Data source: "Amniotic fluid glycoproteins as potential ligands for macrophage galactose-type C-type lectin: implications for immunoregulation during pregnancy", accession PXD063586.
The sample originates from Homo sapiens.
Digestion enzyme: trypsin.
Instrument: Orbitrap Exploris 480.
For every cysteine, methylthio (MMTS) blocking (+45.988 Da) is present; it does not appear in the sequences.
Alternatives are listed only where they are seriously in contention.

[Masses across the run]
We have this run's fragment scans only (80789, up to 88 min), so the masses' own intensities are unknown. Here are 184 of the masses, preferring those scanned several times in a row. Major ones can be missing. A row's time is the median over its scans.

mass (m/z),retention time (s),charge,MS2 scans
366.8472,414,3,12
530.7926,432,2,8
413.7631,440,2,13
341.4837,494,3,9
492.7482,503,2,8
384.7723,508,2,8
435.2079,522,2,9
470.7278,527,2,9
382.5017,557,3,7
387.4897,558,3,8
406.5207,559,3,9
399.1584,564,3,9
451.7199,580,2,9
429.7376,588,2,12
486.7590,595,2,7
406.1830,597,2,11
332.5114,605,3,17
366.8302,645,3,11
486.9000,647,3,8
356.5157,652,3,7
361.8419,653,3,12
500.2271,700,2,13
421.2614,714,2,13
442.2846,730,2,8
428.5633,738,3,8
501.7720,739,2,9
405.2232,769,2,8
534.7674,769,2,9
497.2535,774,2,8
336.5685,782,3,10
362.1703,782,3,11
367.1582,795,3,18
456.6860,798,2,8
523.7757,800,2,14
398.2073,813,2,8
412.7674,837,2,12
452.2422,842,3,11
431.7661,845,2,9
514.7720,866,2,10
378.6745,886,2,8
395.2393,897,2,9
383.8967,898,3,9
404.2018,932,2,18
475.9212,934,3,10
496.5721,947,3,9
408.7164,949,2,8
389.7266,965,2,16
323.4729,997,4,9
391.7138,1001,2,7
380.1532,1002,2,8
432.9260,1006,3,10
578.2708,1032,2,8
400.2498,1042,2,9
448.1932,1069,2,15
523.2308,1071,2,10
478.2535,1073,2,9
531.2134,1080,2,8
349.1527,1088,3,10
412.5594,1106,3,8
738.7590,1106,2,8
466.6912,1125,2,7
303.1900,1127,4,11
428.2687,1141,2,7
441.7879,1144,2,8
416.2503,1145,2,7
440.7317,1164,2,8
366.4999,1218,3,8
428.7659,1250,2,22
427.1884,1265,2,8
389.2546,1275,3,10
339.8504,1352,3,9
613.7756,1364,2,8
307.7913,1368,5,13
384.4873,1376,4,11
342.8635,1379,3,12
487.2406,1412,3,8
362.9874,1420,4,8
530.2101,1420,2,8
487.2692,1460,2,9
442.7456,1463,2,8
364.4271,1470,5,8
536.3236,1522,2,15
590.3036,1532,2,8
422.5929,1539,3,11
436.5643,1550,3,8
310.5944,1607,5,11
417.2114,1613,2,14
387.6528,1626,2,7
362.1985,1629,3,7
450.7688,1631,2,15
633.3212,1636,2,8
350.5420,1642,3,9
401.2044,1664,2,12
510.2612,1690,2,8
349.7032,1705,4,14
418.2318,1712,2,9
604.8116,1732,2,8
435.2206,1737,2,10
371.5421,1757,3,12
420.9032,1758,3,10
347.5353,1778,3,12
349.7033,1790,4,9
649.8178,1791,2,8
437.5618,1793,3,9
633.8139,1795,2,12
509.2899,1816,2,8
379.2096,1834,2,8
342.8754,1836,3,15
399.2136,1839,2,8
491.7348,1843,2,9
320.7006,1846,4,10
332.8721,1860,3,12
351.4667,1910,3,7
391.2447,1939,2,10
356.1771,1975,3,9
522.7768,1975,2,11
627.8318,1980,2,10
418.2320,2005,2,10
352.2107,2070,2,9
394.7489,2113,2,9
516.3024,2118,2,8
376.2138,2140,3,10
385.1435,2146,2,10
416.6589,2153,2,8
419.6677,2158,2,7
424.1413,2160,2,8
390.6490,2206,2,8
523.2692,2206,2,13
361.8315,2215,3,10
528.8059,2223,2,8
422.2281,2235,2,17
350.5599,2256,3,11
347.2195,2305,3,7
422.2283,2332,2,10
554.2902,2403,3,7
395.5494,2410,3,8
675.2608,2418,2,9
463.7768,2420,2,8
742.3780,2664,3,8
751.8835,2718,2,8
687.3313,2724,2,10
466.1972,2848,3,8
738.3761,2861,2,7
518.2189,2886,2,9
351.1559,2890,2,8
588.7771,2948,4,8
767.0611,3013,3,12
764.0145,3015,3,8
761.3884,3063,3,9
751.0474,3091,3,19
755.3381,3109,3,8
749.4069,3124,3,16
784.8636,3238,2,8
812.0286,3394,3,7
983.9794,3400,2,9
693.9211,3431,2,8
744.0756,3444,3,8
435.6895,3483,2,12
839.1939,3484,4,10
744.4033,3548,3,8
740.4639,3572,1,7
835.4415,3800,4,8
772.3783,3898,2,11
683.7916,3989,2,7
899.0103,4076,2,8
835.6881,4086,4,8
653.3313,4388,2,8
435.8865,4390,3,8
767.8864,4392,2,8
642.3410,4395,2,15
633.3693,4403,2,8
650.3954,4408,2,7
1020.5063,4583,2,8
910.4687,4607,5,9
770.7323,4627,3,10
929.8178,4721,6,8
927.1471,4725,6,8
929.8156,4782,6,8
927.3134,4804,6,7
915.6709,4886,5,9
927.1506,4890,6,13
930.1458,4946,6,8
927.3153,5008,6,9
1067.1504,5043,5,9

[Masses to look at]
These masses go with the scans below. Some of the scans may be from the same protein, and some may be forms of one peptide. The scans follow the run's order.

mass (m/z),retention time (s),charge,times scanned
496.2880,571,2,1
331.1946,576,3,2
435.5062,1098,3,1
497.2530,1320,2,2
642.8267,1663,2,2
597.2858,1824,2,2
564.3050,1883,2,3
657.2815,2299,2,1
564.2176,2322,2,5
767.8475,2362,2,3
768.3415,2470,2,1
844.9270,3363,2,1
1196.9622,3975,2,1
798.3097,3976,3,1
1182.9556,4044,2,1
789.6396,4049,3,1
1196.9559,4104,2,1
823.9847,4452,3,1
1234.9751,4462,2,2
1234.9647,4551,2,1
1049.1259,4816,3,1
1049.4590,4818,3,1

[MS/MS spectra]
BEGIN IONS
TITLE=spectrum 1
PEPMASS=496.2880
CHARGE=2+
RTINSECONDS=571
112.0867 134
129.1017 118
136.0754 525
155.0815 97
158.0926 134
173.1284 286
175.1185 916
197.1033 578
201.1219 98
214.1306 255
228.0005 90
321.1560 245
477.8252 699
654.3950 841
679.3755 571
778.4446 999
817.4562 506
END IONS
Fragment annotation:
112.0867: immonium R-NH3
136.0754: immonium Y
158.0926: y1-NH3
175.1185: y1
197.1033: b2-NH3
214.1306: b2
321.1560: y2-NH3
654.3950: b6
679.3755: y5
778.4446: y6
817.4562: b7
Peptide call: GRVEVLYR [firm]
Source protein: Scavenger receptor cysteine-rich domain-containing protein DMBT1 (DMBT1, Q9UGM3)

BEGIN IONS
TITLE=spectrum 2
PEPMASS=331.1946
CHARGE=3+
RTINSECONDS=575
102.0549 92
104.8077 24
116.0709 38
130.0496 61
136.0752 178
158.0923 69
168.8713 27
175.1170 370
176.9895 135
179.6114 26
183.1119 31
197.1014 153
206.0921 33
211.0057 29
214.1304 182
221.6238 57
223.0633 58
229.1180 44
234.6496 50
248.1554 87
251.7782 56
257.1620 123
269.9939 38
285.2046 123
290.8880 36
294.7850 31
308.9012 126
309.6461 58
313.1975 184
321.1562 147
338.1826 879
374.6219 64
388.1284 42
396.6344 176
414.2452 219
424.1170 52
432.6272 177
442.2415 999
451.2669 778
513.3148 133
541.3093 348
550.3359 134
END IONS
Fragment annotation:
102.0549: immonium E
136.0752: immonium Y
158.0923: y1-NH3
175.1170: y1
197.1014: b2-NH3
214.1304: b2
221.6238: b4++
229.1180: int(VE)
285.2046: a3
313.1975: b3
321.1562: y2-NH3
338.1826: y2
414.2452: a4
442.2415: b4
451.2669: y3
513.3148: a5
541.3093: b5
550.3359: y4
Peptide call: GRVEVLYR [firm]
Source protein: Scavenger receptor cysteine-rich domain-containing protein DMBT1 (DMBT1, Q9UGM3)

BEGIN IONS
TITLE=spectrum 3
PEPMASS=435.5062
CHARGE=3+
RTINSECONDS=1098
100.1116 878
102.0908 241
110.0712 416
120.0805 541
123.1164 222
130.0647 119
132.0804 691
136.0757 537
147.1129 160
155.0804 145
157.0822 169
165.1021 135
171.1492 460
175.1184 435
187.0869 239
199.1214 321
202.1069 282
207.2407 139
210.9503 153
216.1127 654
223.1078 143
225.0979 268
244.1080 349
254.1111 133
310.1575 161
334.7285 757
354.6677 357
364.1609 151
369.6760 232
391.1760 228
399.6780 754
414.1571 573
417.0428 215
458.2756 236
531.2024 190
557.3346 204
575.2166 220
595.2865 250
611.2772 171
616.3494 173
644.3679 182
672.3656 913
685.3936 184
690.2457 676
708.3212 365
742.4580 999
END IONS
Fragment annotation:
110.0712: immonium H
120.0805: immonium F
175.1184: y1
216.1127: a2
244.1080: b2
391.1760: b3
414.1571: y6++
531.2024: y8++
575.2166: y4
690.2457: y5
Peptide call: GWFSHN[+0.9840]CNHR [firm]
Source protein: Scavenger receptor cysteine-rich domain-containing protein DMBT1 (DMBT1, Q9UGM3)

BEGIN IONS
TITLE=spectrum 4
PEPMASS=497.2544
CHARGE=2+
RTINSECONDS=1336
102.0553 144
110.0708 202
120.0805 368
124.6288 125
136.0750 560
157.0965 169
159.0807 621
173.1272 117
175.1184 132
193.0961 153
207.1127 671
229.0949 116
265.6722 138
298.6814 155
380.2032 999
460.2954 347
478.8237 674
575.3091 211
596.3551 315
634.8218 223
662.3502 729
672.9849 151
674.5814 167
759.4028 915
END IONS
Fragment annotation:
120.0805: immonium F
175.1184: y1
207.1127: a2
380.2032: y7++
460.2954: y4
575.3091: y5
662.3502: y6
759.4028: y7
Peptide call: SFPSDATLR [firm]
Source protein: Scavenger receptor cysteine-rich domain-containing protein DMBT1 (DMBT1, Q9UGM3)

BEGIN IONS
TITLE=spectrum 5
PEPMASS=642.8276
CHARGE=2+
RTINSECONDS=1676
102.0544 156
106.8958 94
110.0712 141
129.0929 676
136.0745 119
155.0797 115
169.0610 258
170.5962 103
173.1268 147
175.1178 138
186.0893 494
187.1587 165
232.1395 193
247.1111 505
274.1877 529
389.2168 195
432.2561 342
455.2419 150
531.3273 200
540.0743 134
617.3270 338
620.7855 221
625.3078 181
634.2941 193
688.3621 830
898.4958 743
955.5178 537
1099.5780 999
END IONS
Fragment annotation:
169.0610: b2-NH3
175.1178: y1
186.0893: b2
274.1877: y2
389.2168: y3
617.3270: y5
688.3621: y6
898.4958: y8
955.5178: y9
1099.5780: y11
Peptide call: GQGSGPIALDDVR [firm]
Source protein: Scavenger receptor cysteine-rich domain-containing protein DMBT1 (DMBT1, Q9UGM3)

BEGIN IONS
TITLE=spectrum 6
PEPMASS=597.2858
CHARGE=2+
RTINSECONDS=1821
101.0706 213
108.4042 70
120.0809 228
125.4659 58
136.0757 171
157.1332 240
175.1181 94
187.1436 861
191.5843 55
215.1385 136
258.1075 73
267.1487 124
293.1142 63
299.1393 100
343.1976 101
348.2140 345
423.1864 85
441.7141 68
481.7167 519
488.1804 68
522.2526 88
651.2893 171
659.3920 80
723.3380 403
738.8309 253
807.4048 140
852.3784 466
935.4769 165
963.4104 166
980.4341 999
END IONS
Fragment annotation:
101.0706: immonium Q
175.1181: y1
187.1436: a2
215.1385: b2
343.1976: b3
423.1864: y3
522.2526: y4
651.2893: y5
Peptide call: TIQEAEVVCR [good]
Source protein: Scavenger receptor cysteine-rich domain-containing protein DMBT1 (DMBT1, Q9UGM3)

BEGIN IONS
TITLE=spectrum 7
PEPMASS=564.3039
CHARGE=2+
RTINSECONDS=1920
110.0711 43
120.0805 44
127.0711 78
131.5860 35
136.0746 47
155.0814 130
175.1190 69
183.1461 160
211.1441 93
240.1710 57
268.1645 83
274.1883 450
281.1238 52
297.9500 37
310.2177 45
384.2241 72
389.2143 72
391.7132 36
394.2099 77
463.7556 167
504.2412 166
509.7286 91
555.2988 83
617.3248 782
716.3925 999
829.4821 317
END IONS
Fragment annotation:
155.0814: int(GP)
175.1190: y1
211.1441: int(PI)
268.1645: int(GPI)
274.1883: y2
281.1238: b4-H2O
389.2143: y3
394.2099: b5-H2O
504.2412: y4
555.2988: precursor-H2O++
617.3248: y5
716.3925: y6
829.4821: y7
Peptide call: GSGPIVLDDVR [firm]
Source protein: Scavenger receptor cysteine-rich domain-containing protein DMBT1 (DMBT1, Q9UGM3)

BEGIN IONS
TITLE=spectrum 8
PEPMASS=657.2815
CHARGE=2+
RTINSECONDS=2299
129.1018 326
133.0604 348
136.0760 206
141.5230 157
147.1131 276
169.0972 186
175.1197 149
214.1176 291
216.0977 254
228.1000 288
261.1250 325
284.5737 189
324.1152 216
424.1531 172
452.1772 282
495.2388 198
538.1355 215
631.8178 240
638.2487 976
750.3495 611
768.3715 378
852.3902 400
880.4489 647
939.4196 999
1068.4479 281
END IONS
Fragment annotation:
175.1197: y1
228.1000: b3-H2O
324.1152: y2
452.1772: y3
638.2487: y4
852.3902: y6
939.4196: y7
1068.4479: y8
Peptide call: SGTESTLWQCR [firm]
Source protein: Scavenger receptor cysteine-rich domain-containing protein DMBT1 (DMBT1, Q9UGM3)

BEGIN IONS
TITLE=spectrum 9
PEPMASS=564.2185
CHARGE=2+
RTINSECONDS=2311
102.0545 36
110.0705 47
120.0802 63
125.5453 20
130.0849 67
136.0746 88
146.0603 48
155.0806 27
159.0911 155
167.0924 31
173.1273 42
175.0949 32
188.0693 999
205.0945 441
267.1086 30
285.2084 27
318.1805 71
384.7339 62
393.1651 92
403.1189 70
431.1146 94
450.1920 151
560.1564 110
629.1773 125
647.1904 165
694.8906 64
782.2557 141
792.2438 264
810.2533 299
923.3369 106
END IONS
Fragment annotation:
102.0545: immonium E
110.0705: immonium H
136.0746: immonium Y
159.0911: immonium W
205.0945: y1
267.1086: int(HE)
318.1805: y2
403.1189: a4
431.1146: b4
560.1564: b5
629.1773: b6-H2O
647.1904: b6
782.2557: a7
792.2438: b7-H2O
810.2533: b7
923.3369: b8
Peptide call: CSGHESYLW [firm]
Source protein: Scavenger receptor cysteine-rich domain-containing protein DMBT1 (DMBT1, Q9UGM3)

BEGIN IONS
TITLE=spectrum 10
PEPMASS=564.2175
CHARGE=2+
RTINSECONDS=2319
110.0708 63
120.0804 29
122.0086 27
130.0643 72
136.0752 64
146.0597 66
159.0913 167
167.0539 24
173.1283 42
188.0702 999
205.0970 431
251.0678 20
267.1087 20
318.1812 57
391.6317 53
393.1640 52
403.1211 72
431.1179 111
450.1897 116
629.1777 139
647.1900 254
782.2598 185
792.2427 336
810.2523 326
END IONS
Same precursor as scan 9 and at about the same time. Recurring here: that scan's b4, b6, b7, y1 and y2.
Fragment annotation:
110.0708: immonium H
122.0086: a1
136.0752: immonium Y
159.0913: immonium W
205.0970: y1
267.1087: int(HE)
318.1812: y2
403.1211: a4
431.1179: b4
629.1777: b6-H2O
647.1900: b6
782.2598: a7
792.2427: b7-H2O
810.2523: b7
Peptide call: CSGHESYLW [firm]
Source protein: Scavenger receptor cysteine-rich domain-containing protein DMBT1 (DMBT1, Q9UGM3)

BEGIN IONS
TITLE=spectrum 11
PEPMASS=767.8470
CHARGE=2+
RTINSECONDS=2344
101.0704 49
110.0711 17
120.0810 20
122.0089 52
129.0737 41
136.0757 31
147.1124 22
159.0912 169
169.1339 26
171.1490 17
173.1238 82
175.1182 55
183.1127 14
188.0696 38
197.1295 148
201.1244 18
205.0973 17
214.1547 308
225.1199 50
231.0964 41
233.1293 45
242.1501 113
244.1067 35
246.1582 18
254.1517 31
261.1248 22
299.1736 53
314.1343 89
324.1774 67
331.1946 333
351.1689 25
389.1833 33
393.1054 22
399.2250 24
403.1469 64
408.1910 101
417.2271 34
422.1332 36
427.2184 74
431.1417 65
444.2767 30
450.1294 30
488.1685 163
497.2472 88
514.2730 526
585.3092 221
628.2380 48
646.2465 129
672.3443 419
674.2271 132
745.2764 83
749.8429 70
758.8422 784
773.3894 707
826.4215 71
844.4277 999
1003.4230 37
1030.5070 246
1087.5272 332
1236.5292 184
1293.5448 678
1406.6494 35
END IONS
Fragment annotation:
101.0704: a1
159.0912: immonium W
175.1182: y1
214.1547: a2
225.1199: b2-NH3
242.1501: b2
244.1067: int(GW)
246.1582: y2
299.1736: b3
393.1054: int(CGW)
417.2271: y4
431.1417: b4-NH3
450.1294: int(GCGW)
488.1685: b5-NH3
497.2472: y5-NH3
514.2730: y5
585.3092: y6
672.3443: y7
745.2764: b7-NH3
758.8422: precursor-H2O++
773.3894: y8
826.4215: y9-H2O
844.4277: y9
1003.4230: b10-H2O
1030.5070: y10
1087.5272: y11
1236.5292: y12
1293.5448: y13
1406.6494: y14
Peptide call: QLGCGWATSAPGNAR [firm]
Source protein: Scavenger receptor cysteine-rich domain-containing protein DMBT1 (DMBT1, Q9UGM3)

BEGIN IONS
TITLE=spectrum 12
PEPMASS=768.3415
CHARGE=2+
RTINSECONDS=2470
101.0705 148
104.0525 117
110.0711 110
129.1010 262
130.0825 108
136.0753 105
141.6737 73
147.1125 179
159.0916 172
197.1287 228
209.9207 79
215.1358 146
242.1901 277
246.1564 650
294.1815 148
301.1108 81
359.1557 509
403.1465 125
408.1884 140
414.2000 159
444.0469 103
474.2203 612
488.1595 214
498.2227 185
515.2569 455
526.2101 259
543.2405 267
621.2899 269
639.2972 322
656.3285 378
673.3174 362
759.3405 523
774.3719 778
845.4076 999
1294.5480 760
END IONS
Against scan 11, the neutral mass is about 0.99 Da heavier. Shared peaks include scan 11's y2. Shifted by that mass: that scan's y5 to 515.2569, y7 to 673.3174, y8 to 774.3719, y9 to 845.4076, y13 to 1294.5480.
Fragment annotation:
101.0705: a1
159.0916: immonium W
246.1564: y2
414.2000: y9-H2O++
488.1595: b5-NH3
498.2227: y5-NH3
515.2569: y5
673.3174: y7
759.3405: precursor-H2O++
774.3719: y8
845.4076: y9
1294.5480: y13
Peptide call: QLGCGWATSAPGN[+0.9840]AR [good]
Source protein: Scavenger receptor cysteine-rich domain-containing protein DMBT1 (DMBT1, Q9UGM3)

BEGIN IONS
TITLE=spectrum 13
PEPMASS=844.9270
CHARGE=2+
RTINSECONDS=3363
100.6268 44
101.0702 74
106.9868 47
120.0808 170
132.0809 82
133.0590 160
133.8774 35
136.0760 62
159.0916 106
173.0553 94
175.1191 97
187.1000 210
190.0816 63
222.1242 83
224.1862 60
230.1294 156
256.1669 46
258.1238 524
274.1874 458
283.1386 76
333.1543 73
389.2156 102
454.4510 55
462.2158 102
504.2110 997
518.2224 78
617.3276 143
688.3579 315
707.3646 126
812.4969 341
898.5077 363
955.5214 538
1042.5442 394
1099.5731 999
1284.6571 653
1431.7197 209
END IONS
Relative to scan 5, this peptide measures about 404.20 Da heavier. The peaks in common include scan 5's y1, y2, y3, y5, y6, y8, y9 and y11.
Fragment annotation:
101.0702: immonium Q
120.0808: immonium F
159.0916: immonium W
175.1191: y1
230.1294: a2
258.1238: b2
274.1874: y2
333.1543: int(FGQ)
389.2156: y3
462.2158: b4
617.3276: y5
688.3579: y6
707.3646: y14-H2O++
898.5077: y8
955.5214: y9
1042.5442: y10
1099.5731: y11
1284.6571: y13
1431.7197: y14
Peptide call: AWFGQGSGPIALDDVR [firm]
Source protein: Scavenger receptor cysteine-rich domain-containing protein DMBT1 (DMBT1, Q9UGM3)

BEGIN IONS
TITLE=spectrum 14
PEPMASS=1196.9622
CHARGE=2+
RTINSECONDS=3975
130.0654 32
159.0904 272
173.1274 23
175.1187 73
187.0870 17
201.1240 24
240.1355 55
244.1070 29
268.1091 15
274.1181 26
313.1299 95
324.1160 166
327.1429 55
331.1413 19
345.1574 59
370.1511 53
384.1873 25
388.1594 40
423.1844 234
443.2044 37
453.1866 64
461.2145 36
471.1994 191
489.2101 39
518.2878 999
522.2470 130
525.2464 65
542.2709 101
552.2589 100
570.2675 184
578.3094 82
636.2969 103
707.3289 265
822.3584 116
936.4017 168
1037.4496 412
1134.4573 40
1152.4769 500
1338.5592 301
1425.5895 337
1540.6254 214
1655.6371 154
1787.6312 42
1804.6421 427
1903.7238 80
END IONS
Fragment annotation:
159.0904: immonium W
173.1274: int(TV-CO)
175.1187: y1
201.1240: int(TV)
244.1070: int(WG)
274.1181: int(SW)
313.1299: b3-H2O
324.1160: y2
327.1429: int(WGT-H2O)
331.1413: b3
345.1574: int(WGT)
370.1511: b4-H2O
388.1594: b4
423.1844: y3
461.2145: a5
471.1994: b5-H2O
489.2101: b5
522.2470: y4
570.2675: b6-H2O
636.2969: y5
707.3289: y6
822.3584: y7
936.4017: y8
1037.4496: y9
1134.4573: y10-H2O
1152.4769: y10
1338.5592: y11
1425.5895: y12
1540.6254: y13
1655.6371: y14
1787.6312: y15-NH3
1804.6421: y15
1903.7238: y16
Peptide call: GSWGTVCDDSWDTNDANVVCR picked at isotope +1 [firm]
Source protein: Scavenger receptor cysteine-rich domain-containing protein DMBT1 (DMBT1, Q9UGM3)

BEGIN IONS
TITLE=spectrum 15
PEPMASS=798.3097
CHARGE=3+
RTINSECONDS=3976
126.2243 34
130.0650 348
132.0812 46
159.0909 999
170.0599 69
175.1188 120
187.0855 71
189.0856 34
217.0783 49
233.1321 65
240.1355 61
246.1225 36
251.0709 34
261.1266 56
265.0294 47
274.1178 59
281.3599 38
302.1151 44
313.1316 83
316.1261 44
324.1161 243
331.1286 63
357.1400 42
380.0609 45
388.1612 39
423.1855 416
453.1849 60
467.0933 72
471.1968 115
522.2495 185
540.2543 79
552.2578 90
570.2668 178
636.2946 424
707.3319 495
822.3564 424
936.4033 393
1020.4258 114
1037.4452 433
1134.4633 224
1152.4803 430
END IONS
Fragment annotation:
159.0909: immonium W
175.1188: y1
246.1225: int(SW-CO)
265.0294: int(CD)
274.1178: int(SW)
302.1151: int(WD)
313.1316: b3-H2O
324.1161: y2
380.0609: int(CDD)
388.1612: b4
423.1855: y3
467.0933: int(CDDS)
471.1968: b5-H2O
522.2495: y4
570.2668: b6-H2O
636.2946: y5
707.3319: y6
822.3564: y7
936.4033: y8
1020.4258: y9-NH3
1037.4452: y9
1134.4633: y10-H2O
1152.4803: y10
Peptide call: GSWGTVCDDSWDTNDANVVCR picked at isotope +1 [firm]
Source protein: Scavenger receptor cysteine-rich domain-containing protein DMBT1 (DMBT1, Q9UGM3)

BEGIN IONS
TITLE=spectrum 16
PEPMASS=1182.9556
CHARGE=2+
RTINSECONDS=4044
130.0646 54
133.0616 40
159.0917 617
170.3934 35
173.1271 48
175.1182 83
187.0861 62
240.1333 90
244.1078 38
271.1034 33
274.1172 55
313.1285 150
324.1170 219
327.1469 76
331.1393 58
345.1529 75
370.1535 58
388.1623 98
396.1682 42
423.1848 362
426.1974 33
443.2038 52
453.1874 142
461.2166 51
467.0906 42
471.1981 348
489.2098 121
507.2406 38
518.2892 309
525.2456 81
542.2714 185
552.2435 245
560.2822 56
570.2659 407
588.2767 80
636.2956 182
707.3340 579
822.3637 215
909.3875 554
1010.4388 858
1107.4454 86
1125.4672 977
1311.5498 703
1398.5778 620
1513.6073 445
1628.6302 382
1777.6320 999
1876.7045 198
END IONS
Fragment annotation:
159.0917: immonium W
175.1182: y1
244.1078: int(WG)
274.1172: int(SW)
313.1285: b3-H2O
324.1170: y2
331.1393: b3
370.1535: b4-H2O
388.1623: b4
423.1848: y3
461.2166: a5
467.0906: int(CDDS)
471.1981: b5-H2O
489.2098: b5
560.2822: a6
570.2659: b6-H2O
588.2767: b6
636.2956: y5
707.3340: y6
822.3637: y7
909.3875: y8
1010.4388: y9
1107.4454: y10-H2O
1125.4672: y10
1311.5498: y11
1398.5778: y12
1513.6073: y13
1628.6302: y14
1777.6320: y15
1876.7045: y16
Peptide call: GSWGTVCDDSWDTSDANVVCR [firm]
Source protein: Scavenger receptor cysteine-rich domain-containing protein DMBT1 (DMBT1, Q9UGM3)

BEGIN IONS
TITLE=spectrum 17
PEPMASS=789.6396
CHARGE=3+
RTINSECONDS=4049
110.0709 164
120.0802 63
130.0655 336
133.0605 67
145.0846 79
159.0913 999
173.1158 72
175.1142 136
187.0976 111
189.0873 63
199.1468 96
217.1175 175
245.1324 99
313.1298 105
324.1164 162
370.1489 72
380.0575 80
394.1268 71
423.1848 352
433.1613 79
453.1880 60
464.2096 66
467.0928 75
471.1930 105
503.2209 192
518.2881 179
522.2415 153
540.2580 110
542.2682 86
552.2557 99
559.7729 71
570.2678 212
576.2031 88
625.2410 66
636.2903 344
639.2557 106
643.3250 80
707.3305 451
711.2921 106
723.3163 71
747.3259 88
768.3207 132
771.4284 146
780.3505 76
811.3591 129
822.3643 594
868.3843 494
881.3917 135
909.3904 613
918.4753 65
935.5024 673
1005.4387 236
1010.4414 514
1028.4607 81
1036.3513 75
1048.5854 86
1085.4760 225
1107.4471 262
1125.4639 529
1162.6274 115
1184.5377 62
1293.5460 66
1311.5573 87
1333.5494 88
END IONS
Fragment annotation:
159.0913: immonium W
189.0873: int(TS)
313.1298: b3-H2O
324.1164: y2
370.1489: b4-H2O
380.0575: int(CDD)
423.1848: y3
467.0928: int(CDDS)
471.1930: b5-H2O
570.2678: b6-H2O
636.2903: y5
707.3305: y6
822.3643: y7
909.3904: y8
1010.4414: y9
1036.3513: b10-H2O
1107.4471: y10-H2O
1125.4639: y10
1293.5460: y11-H2O
1311.5573: y11
Peptide call: GSWGTVCDDSWDTSDANVVCR picked at isotope +2 [good]
Source protein: Scavenger receptor cysteine-rich domain-containing protein DMBT1 (DMBT1, Q9UGM3)

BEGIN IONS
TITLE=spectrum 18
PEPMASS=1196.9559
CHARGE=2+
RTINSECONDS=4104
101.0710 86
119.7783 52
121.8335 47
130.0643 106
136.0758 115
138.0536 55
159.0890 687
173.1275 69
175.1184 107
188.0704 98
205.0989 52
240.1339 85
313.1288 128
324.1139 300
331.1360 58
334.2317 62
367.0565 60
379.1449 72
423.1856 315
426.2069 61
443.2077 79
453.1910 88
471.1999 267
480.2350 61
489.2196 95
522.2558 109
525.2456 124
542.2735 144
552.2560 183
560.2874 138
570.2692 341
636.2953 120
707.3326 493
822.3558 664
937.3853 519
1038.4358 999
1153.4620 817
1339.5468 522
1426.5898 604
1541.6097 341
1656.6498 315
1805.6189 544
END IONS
Fragment annotation:
159.0890: immonium W
175.1184: y1
313.1288: b3-H2O
324.1139: y2
331.1360: b3
423.1856: y3
471.1999: b5-H2O
522.2558: y4
570.2692: b6-H2O
636.2953: y5
707.3326: y6
822.3558: y7
937.3853: y8
1038.4358: y9
1153.4620: y10
1339.5468: y11
1426.5898: y12
1541.6097: y13
1656.6498: y14
1805.6189: y15
Peptide call: GSWGTVCDDSWDTN[+0.9840]DANVVCR [firm]
Source protein: Scavenger receptor cysteine-rich domain-containing protein DMBT1 (DMBT1, Q9UGM3)

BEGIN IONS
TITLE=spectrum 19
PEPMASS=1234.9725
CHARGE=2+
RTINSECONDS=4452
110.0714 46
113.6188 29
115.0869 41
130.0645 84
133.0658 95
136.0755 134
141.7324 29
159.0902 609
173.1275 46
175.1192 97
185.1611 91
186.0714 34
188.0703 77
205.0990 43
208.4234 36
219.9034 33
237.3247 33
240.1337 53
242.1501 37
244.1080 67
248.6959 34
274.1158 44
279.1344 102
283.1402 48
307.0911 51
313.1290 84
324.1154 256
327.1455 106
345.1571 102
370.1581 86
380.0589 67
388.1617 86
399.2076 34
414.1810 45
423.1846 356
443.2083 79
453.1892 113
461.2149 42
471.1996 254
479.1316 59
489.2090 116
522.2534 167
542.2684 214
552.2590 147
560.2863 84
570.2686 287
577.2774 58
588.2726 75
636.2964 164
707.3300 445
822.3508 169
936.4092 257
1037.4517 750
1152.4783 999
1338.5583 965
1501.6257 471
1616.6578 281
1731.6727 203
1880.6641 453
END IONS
Fragment annotation:
136.0755: immonium Y
159.0902: immonium W
175.1192: y1
244.1080: int(WG)
307.0911: y2-NH3
313.1290: b3-H2O
324.1154: y2
327.1455: int(WGT-H2O)
345.1571: int(WGT)
380.0589: int(CDD)
388.1617: b4
423.1846: y3
461.2149: a5
471.1996: b5-H2O
489.2090: b5
522.2534: y4
560.2863: a6
570.2686: b6-H2O
588.2726: b6
636.2964: y5
707.3300: y6
936.4092: y8
1037.4517: y9
1152.4783: y10
1338.5583: y11
1501.6257: y12
1616.6578: y13
1731.6727: y14
1880.6641: y15
Peptide call: GSWGTVCDDYWDTNDANVVCR picked at isotope +1 [firm]
Source protein: Scavenger receptor cysteine-rich domain-containing protein DMBT1 (DMBT1, Q9UGM3)

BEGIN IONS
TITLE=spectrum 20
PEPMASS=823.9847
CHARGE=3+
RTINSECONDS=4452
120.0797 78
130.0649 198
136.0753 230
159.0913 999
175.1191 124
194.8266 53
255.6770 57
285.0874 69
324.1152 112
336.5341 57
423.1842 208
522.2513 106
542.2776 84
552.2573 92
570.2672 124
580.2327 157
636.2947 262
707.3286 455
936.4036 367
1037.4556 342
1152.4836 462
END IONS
Fragment annotation:
136.0753: immonium Y
159.0913: immonium W
175.1191: y1
324.1152: y2
423.1842: y3
522.2513: y4
570.2672: b6-H2O
636.2947: y5
707.3286: y6
936.4036: y8
1037.4556: y9
1152.4836: y10
Peptide call: GSWGTVCDDYWDTNDANVVCR picked at isotope +2 [good]
Source protein: Scavenger receptor cysteine-rich domain-containing protein DMBT1 (DMBT1, Q9UGM3)

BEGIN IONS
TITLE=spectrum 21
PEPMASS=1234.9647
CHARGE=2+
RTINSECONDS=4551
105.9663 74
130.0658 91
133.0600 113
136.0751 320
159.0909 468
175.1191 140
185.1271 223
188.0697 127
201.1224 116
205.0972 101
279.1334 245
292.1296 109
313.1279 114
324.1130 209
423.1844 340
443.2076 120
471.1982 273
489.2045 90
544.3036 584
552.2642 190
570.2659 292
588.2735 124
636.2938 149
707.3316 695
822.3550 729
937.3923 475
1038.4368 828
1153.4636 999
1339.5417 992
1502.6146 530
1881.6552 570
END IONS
Fragment annotation:
136.0751: immonium Y
159.0909: immonium W
175.1191: y1
201.1224: int(TV)
313.1279: b3-H2O
324.1130: y2
423.1844: y3
471.1982: b5-H2O
489.2045: b5
570.2659: b6-H2O
588.2735: b6
636.2938: y5
707.3316: y6
822.3550: y7
937.3923: y8
1038.4368: y9
1153.4636: y10
1339.5417: y11
1502.6146: y12
1881.6552: y15
Peptide call: GSWGTVCDDYWDTN[+0.9840]DANVVCR [firm]
Source protein: Scavenger receptor cysteine-rich domain-containing protein DMBT1 (DMBT1, Q9UGM3)

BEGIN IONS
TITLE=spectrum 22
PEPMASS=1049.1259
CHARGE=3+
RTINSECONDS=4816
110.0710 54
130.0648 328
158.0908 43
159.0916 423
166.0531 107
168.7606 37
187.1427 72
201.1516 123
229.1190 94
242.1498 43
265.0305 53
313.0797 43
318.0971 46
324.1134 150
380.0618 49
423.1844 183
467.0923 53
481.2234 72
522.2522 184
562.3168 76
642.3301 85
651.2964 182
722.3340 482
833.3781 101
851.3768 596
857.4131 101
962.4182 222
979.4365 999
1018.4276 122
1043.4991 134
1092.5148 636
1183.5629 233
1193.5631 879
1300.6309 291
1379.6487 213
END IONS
Compared with scan 6, this peptide measures about 1951.80 Da heavier. Shared peaks include that scan's y3, y4 and y5.
Fragment annotation:
110.0710: immonium H
158.0908: y1-NH3
159.0916: immonium W
229.1190: b2
242.1498: int(IQ)
265.0305: int(CD)
324.1134: y2
380.0618: int(CDD)
423.1844: y3
467.0923: int(CDDS)
481.2234: y8-H2O++
522.2522: y4
642.3301: b5
651.2964: y5
722.3340: y6
833.3781: y7-H2O
851.3768: y7
857.4131: b8
962.4182: y8-NH3
979.4365: y8
1018.4276: b18-H2O++
1043.4991: b9
1092.5148: y9
1183.5629: b11-H2O
1193.5631: y10
1300.6309: b12
1379.6487: y11
Peptide call: VEIYHGGTWGTVCDDSWTIQEAEVVCR [firm]
Source protein: Scavenger receptor cysteine-rich domain-containing protein DMBT1 (DMBT1, Q9UGM3)

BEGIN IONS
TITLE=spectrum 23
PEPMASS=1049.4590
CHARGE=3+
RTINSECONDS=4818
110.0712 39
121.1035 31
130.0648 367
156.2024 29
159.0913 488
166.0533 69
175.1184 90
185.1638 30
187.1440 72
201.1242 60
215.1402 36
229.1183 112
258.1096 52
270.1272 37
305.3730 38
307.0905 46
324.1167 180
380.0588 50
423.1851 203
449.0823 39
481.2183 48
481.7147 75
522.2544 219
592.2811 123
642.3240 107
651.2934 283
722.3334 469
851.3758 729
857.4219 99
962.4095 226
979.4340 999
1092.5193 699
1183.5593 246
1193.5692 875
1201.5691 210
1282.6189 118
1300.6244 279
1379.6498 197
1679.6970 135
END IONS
Fragment annotation:
110.0712: immonium H
159.0913: immonium W
175.1184: y1
187.1440: int(TI-CO)
201.1242: a2
215.1402: int(TI)
229.1183: b2
258.1096: int(QE)
307.0905: y2-NH3
324.1167: y2
380.0588: int(CDD)
423.1851: y3
481.2183: y8-H2O++
522.2544: y4
592.2811: b11-H2O++
642.3240: b5
651.2934: y5
722.3334: y6
851.3758: y7
857.4219: b8
962.4095: y8-NH3
979.4340: y8
1092.5193: y9
1183.5593: b11-H2O
1193.5692: y10
1201.5691: b11
1282.6189: b12-H2O
1300.6244: b12
1379.6498: y11
1679.6970: b15
Peptide call: VEIYHGGTWGTVCDDSWTIQEAEVVCR picked at isotope +1 [firm]
Source protein: Scavenger receptor cysteine-rich domain-containing protein DMBT1 (DMBT1, Q9UGM3)

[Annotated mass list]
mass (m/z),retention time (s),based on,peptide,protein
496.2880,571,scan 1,GRVEVLYR,DMBT1
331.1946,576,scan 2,GRVEVLYR,DMBT1
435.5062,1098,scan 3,GWFSHN[+0.9840]CNHR,DMBT1
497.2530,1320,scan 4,SFPSDATLR,DMBT1
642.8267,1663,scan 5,GQGSGPIALDDVR,DMBT1
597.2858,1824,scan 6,TIQEAEVVCR,DMBT1
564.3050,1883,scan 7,GSGPIVLDDVR,DMBT1
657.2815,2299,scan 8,SGTESTLWQCR,DMBT1
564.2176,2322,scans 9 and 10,CSGHESYLW,DMBT1
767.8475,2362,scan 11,QLGCGWATSAPGNAR,DMBT1
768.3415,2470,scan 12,QLGCGWATSAPGN[+0.9840]AR,DMBT1
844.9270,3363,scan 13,AWFGQGSGPIALDDVR,DMBT1
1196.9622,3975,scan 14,GSWGTVCDDSWDTNDANVVCR picked at isotope +1,DMBT1
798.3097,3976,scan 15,GSWGTVCDDSWDTNDANVVCR picked at isotope +1,DMBT1
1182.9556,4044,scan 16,GSWGTVCDDSWDTSDANVVCR,DMBT1
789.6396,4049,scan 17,GSWGTVCDDSWDTSDANVVCR picked at isotope +2,DMBT1
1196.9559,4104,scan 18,GSWGTVCDDSWDTN[+0.9840]DANVVCR,DMBT1
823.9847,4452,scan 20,GSWGTVCDDYWDTNDANVVCR picked at isotope +2,DMBT1
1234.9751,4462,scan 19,GSWGTVCDDYWDTNDANVVCR picked at isotope +1,DMBT1
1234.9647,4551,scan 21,GSWGTVCDDYWDTN[+0.9840]DANVVCR,DMBT1
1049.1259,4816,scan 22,VEIYHGGTWGTVCDDSWTIQEAEVVCR,DMBT1
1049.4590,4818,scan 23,VEIYHGGTWGTVCDDSWTIQEAEVVCR picked at isotope +1,DMBT1

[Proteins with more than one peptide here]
- Scans 1, 2, 3, 4, 5, 6, 7, 8, 9, 10, 11, 12, 13, 14, 15, 16, 17, 18, 19, 20, 21, 22 and 23: 14 peptides of Scavenger receptor cysteine-rich domain-containing protein DMBT1 (DMBT1, Q9UGM3). These scans cover residues 121-141, 155-179, 245-273, 292-302, 382-417, 1876-1884, 1899-1925, 1956-1966 and 1969-1978 of its 2413 residues.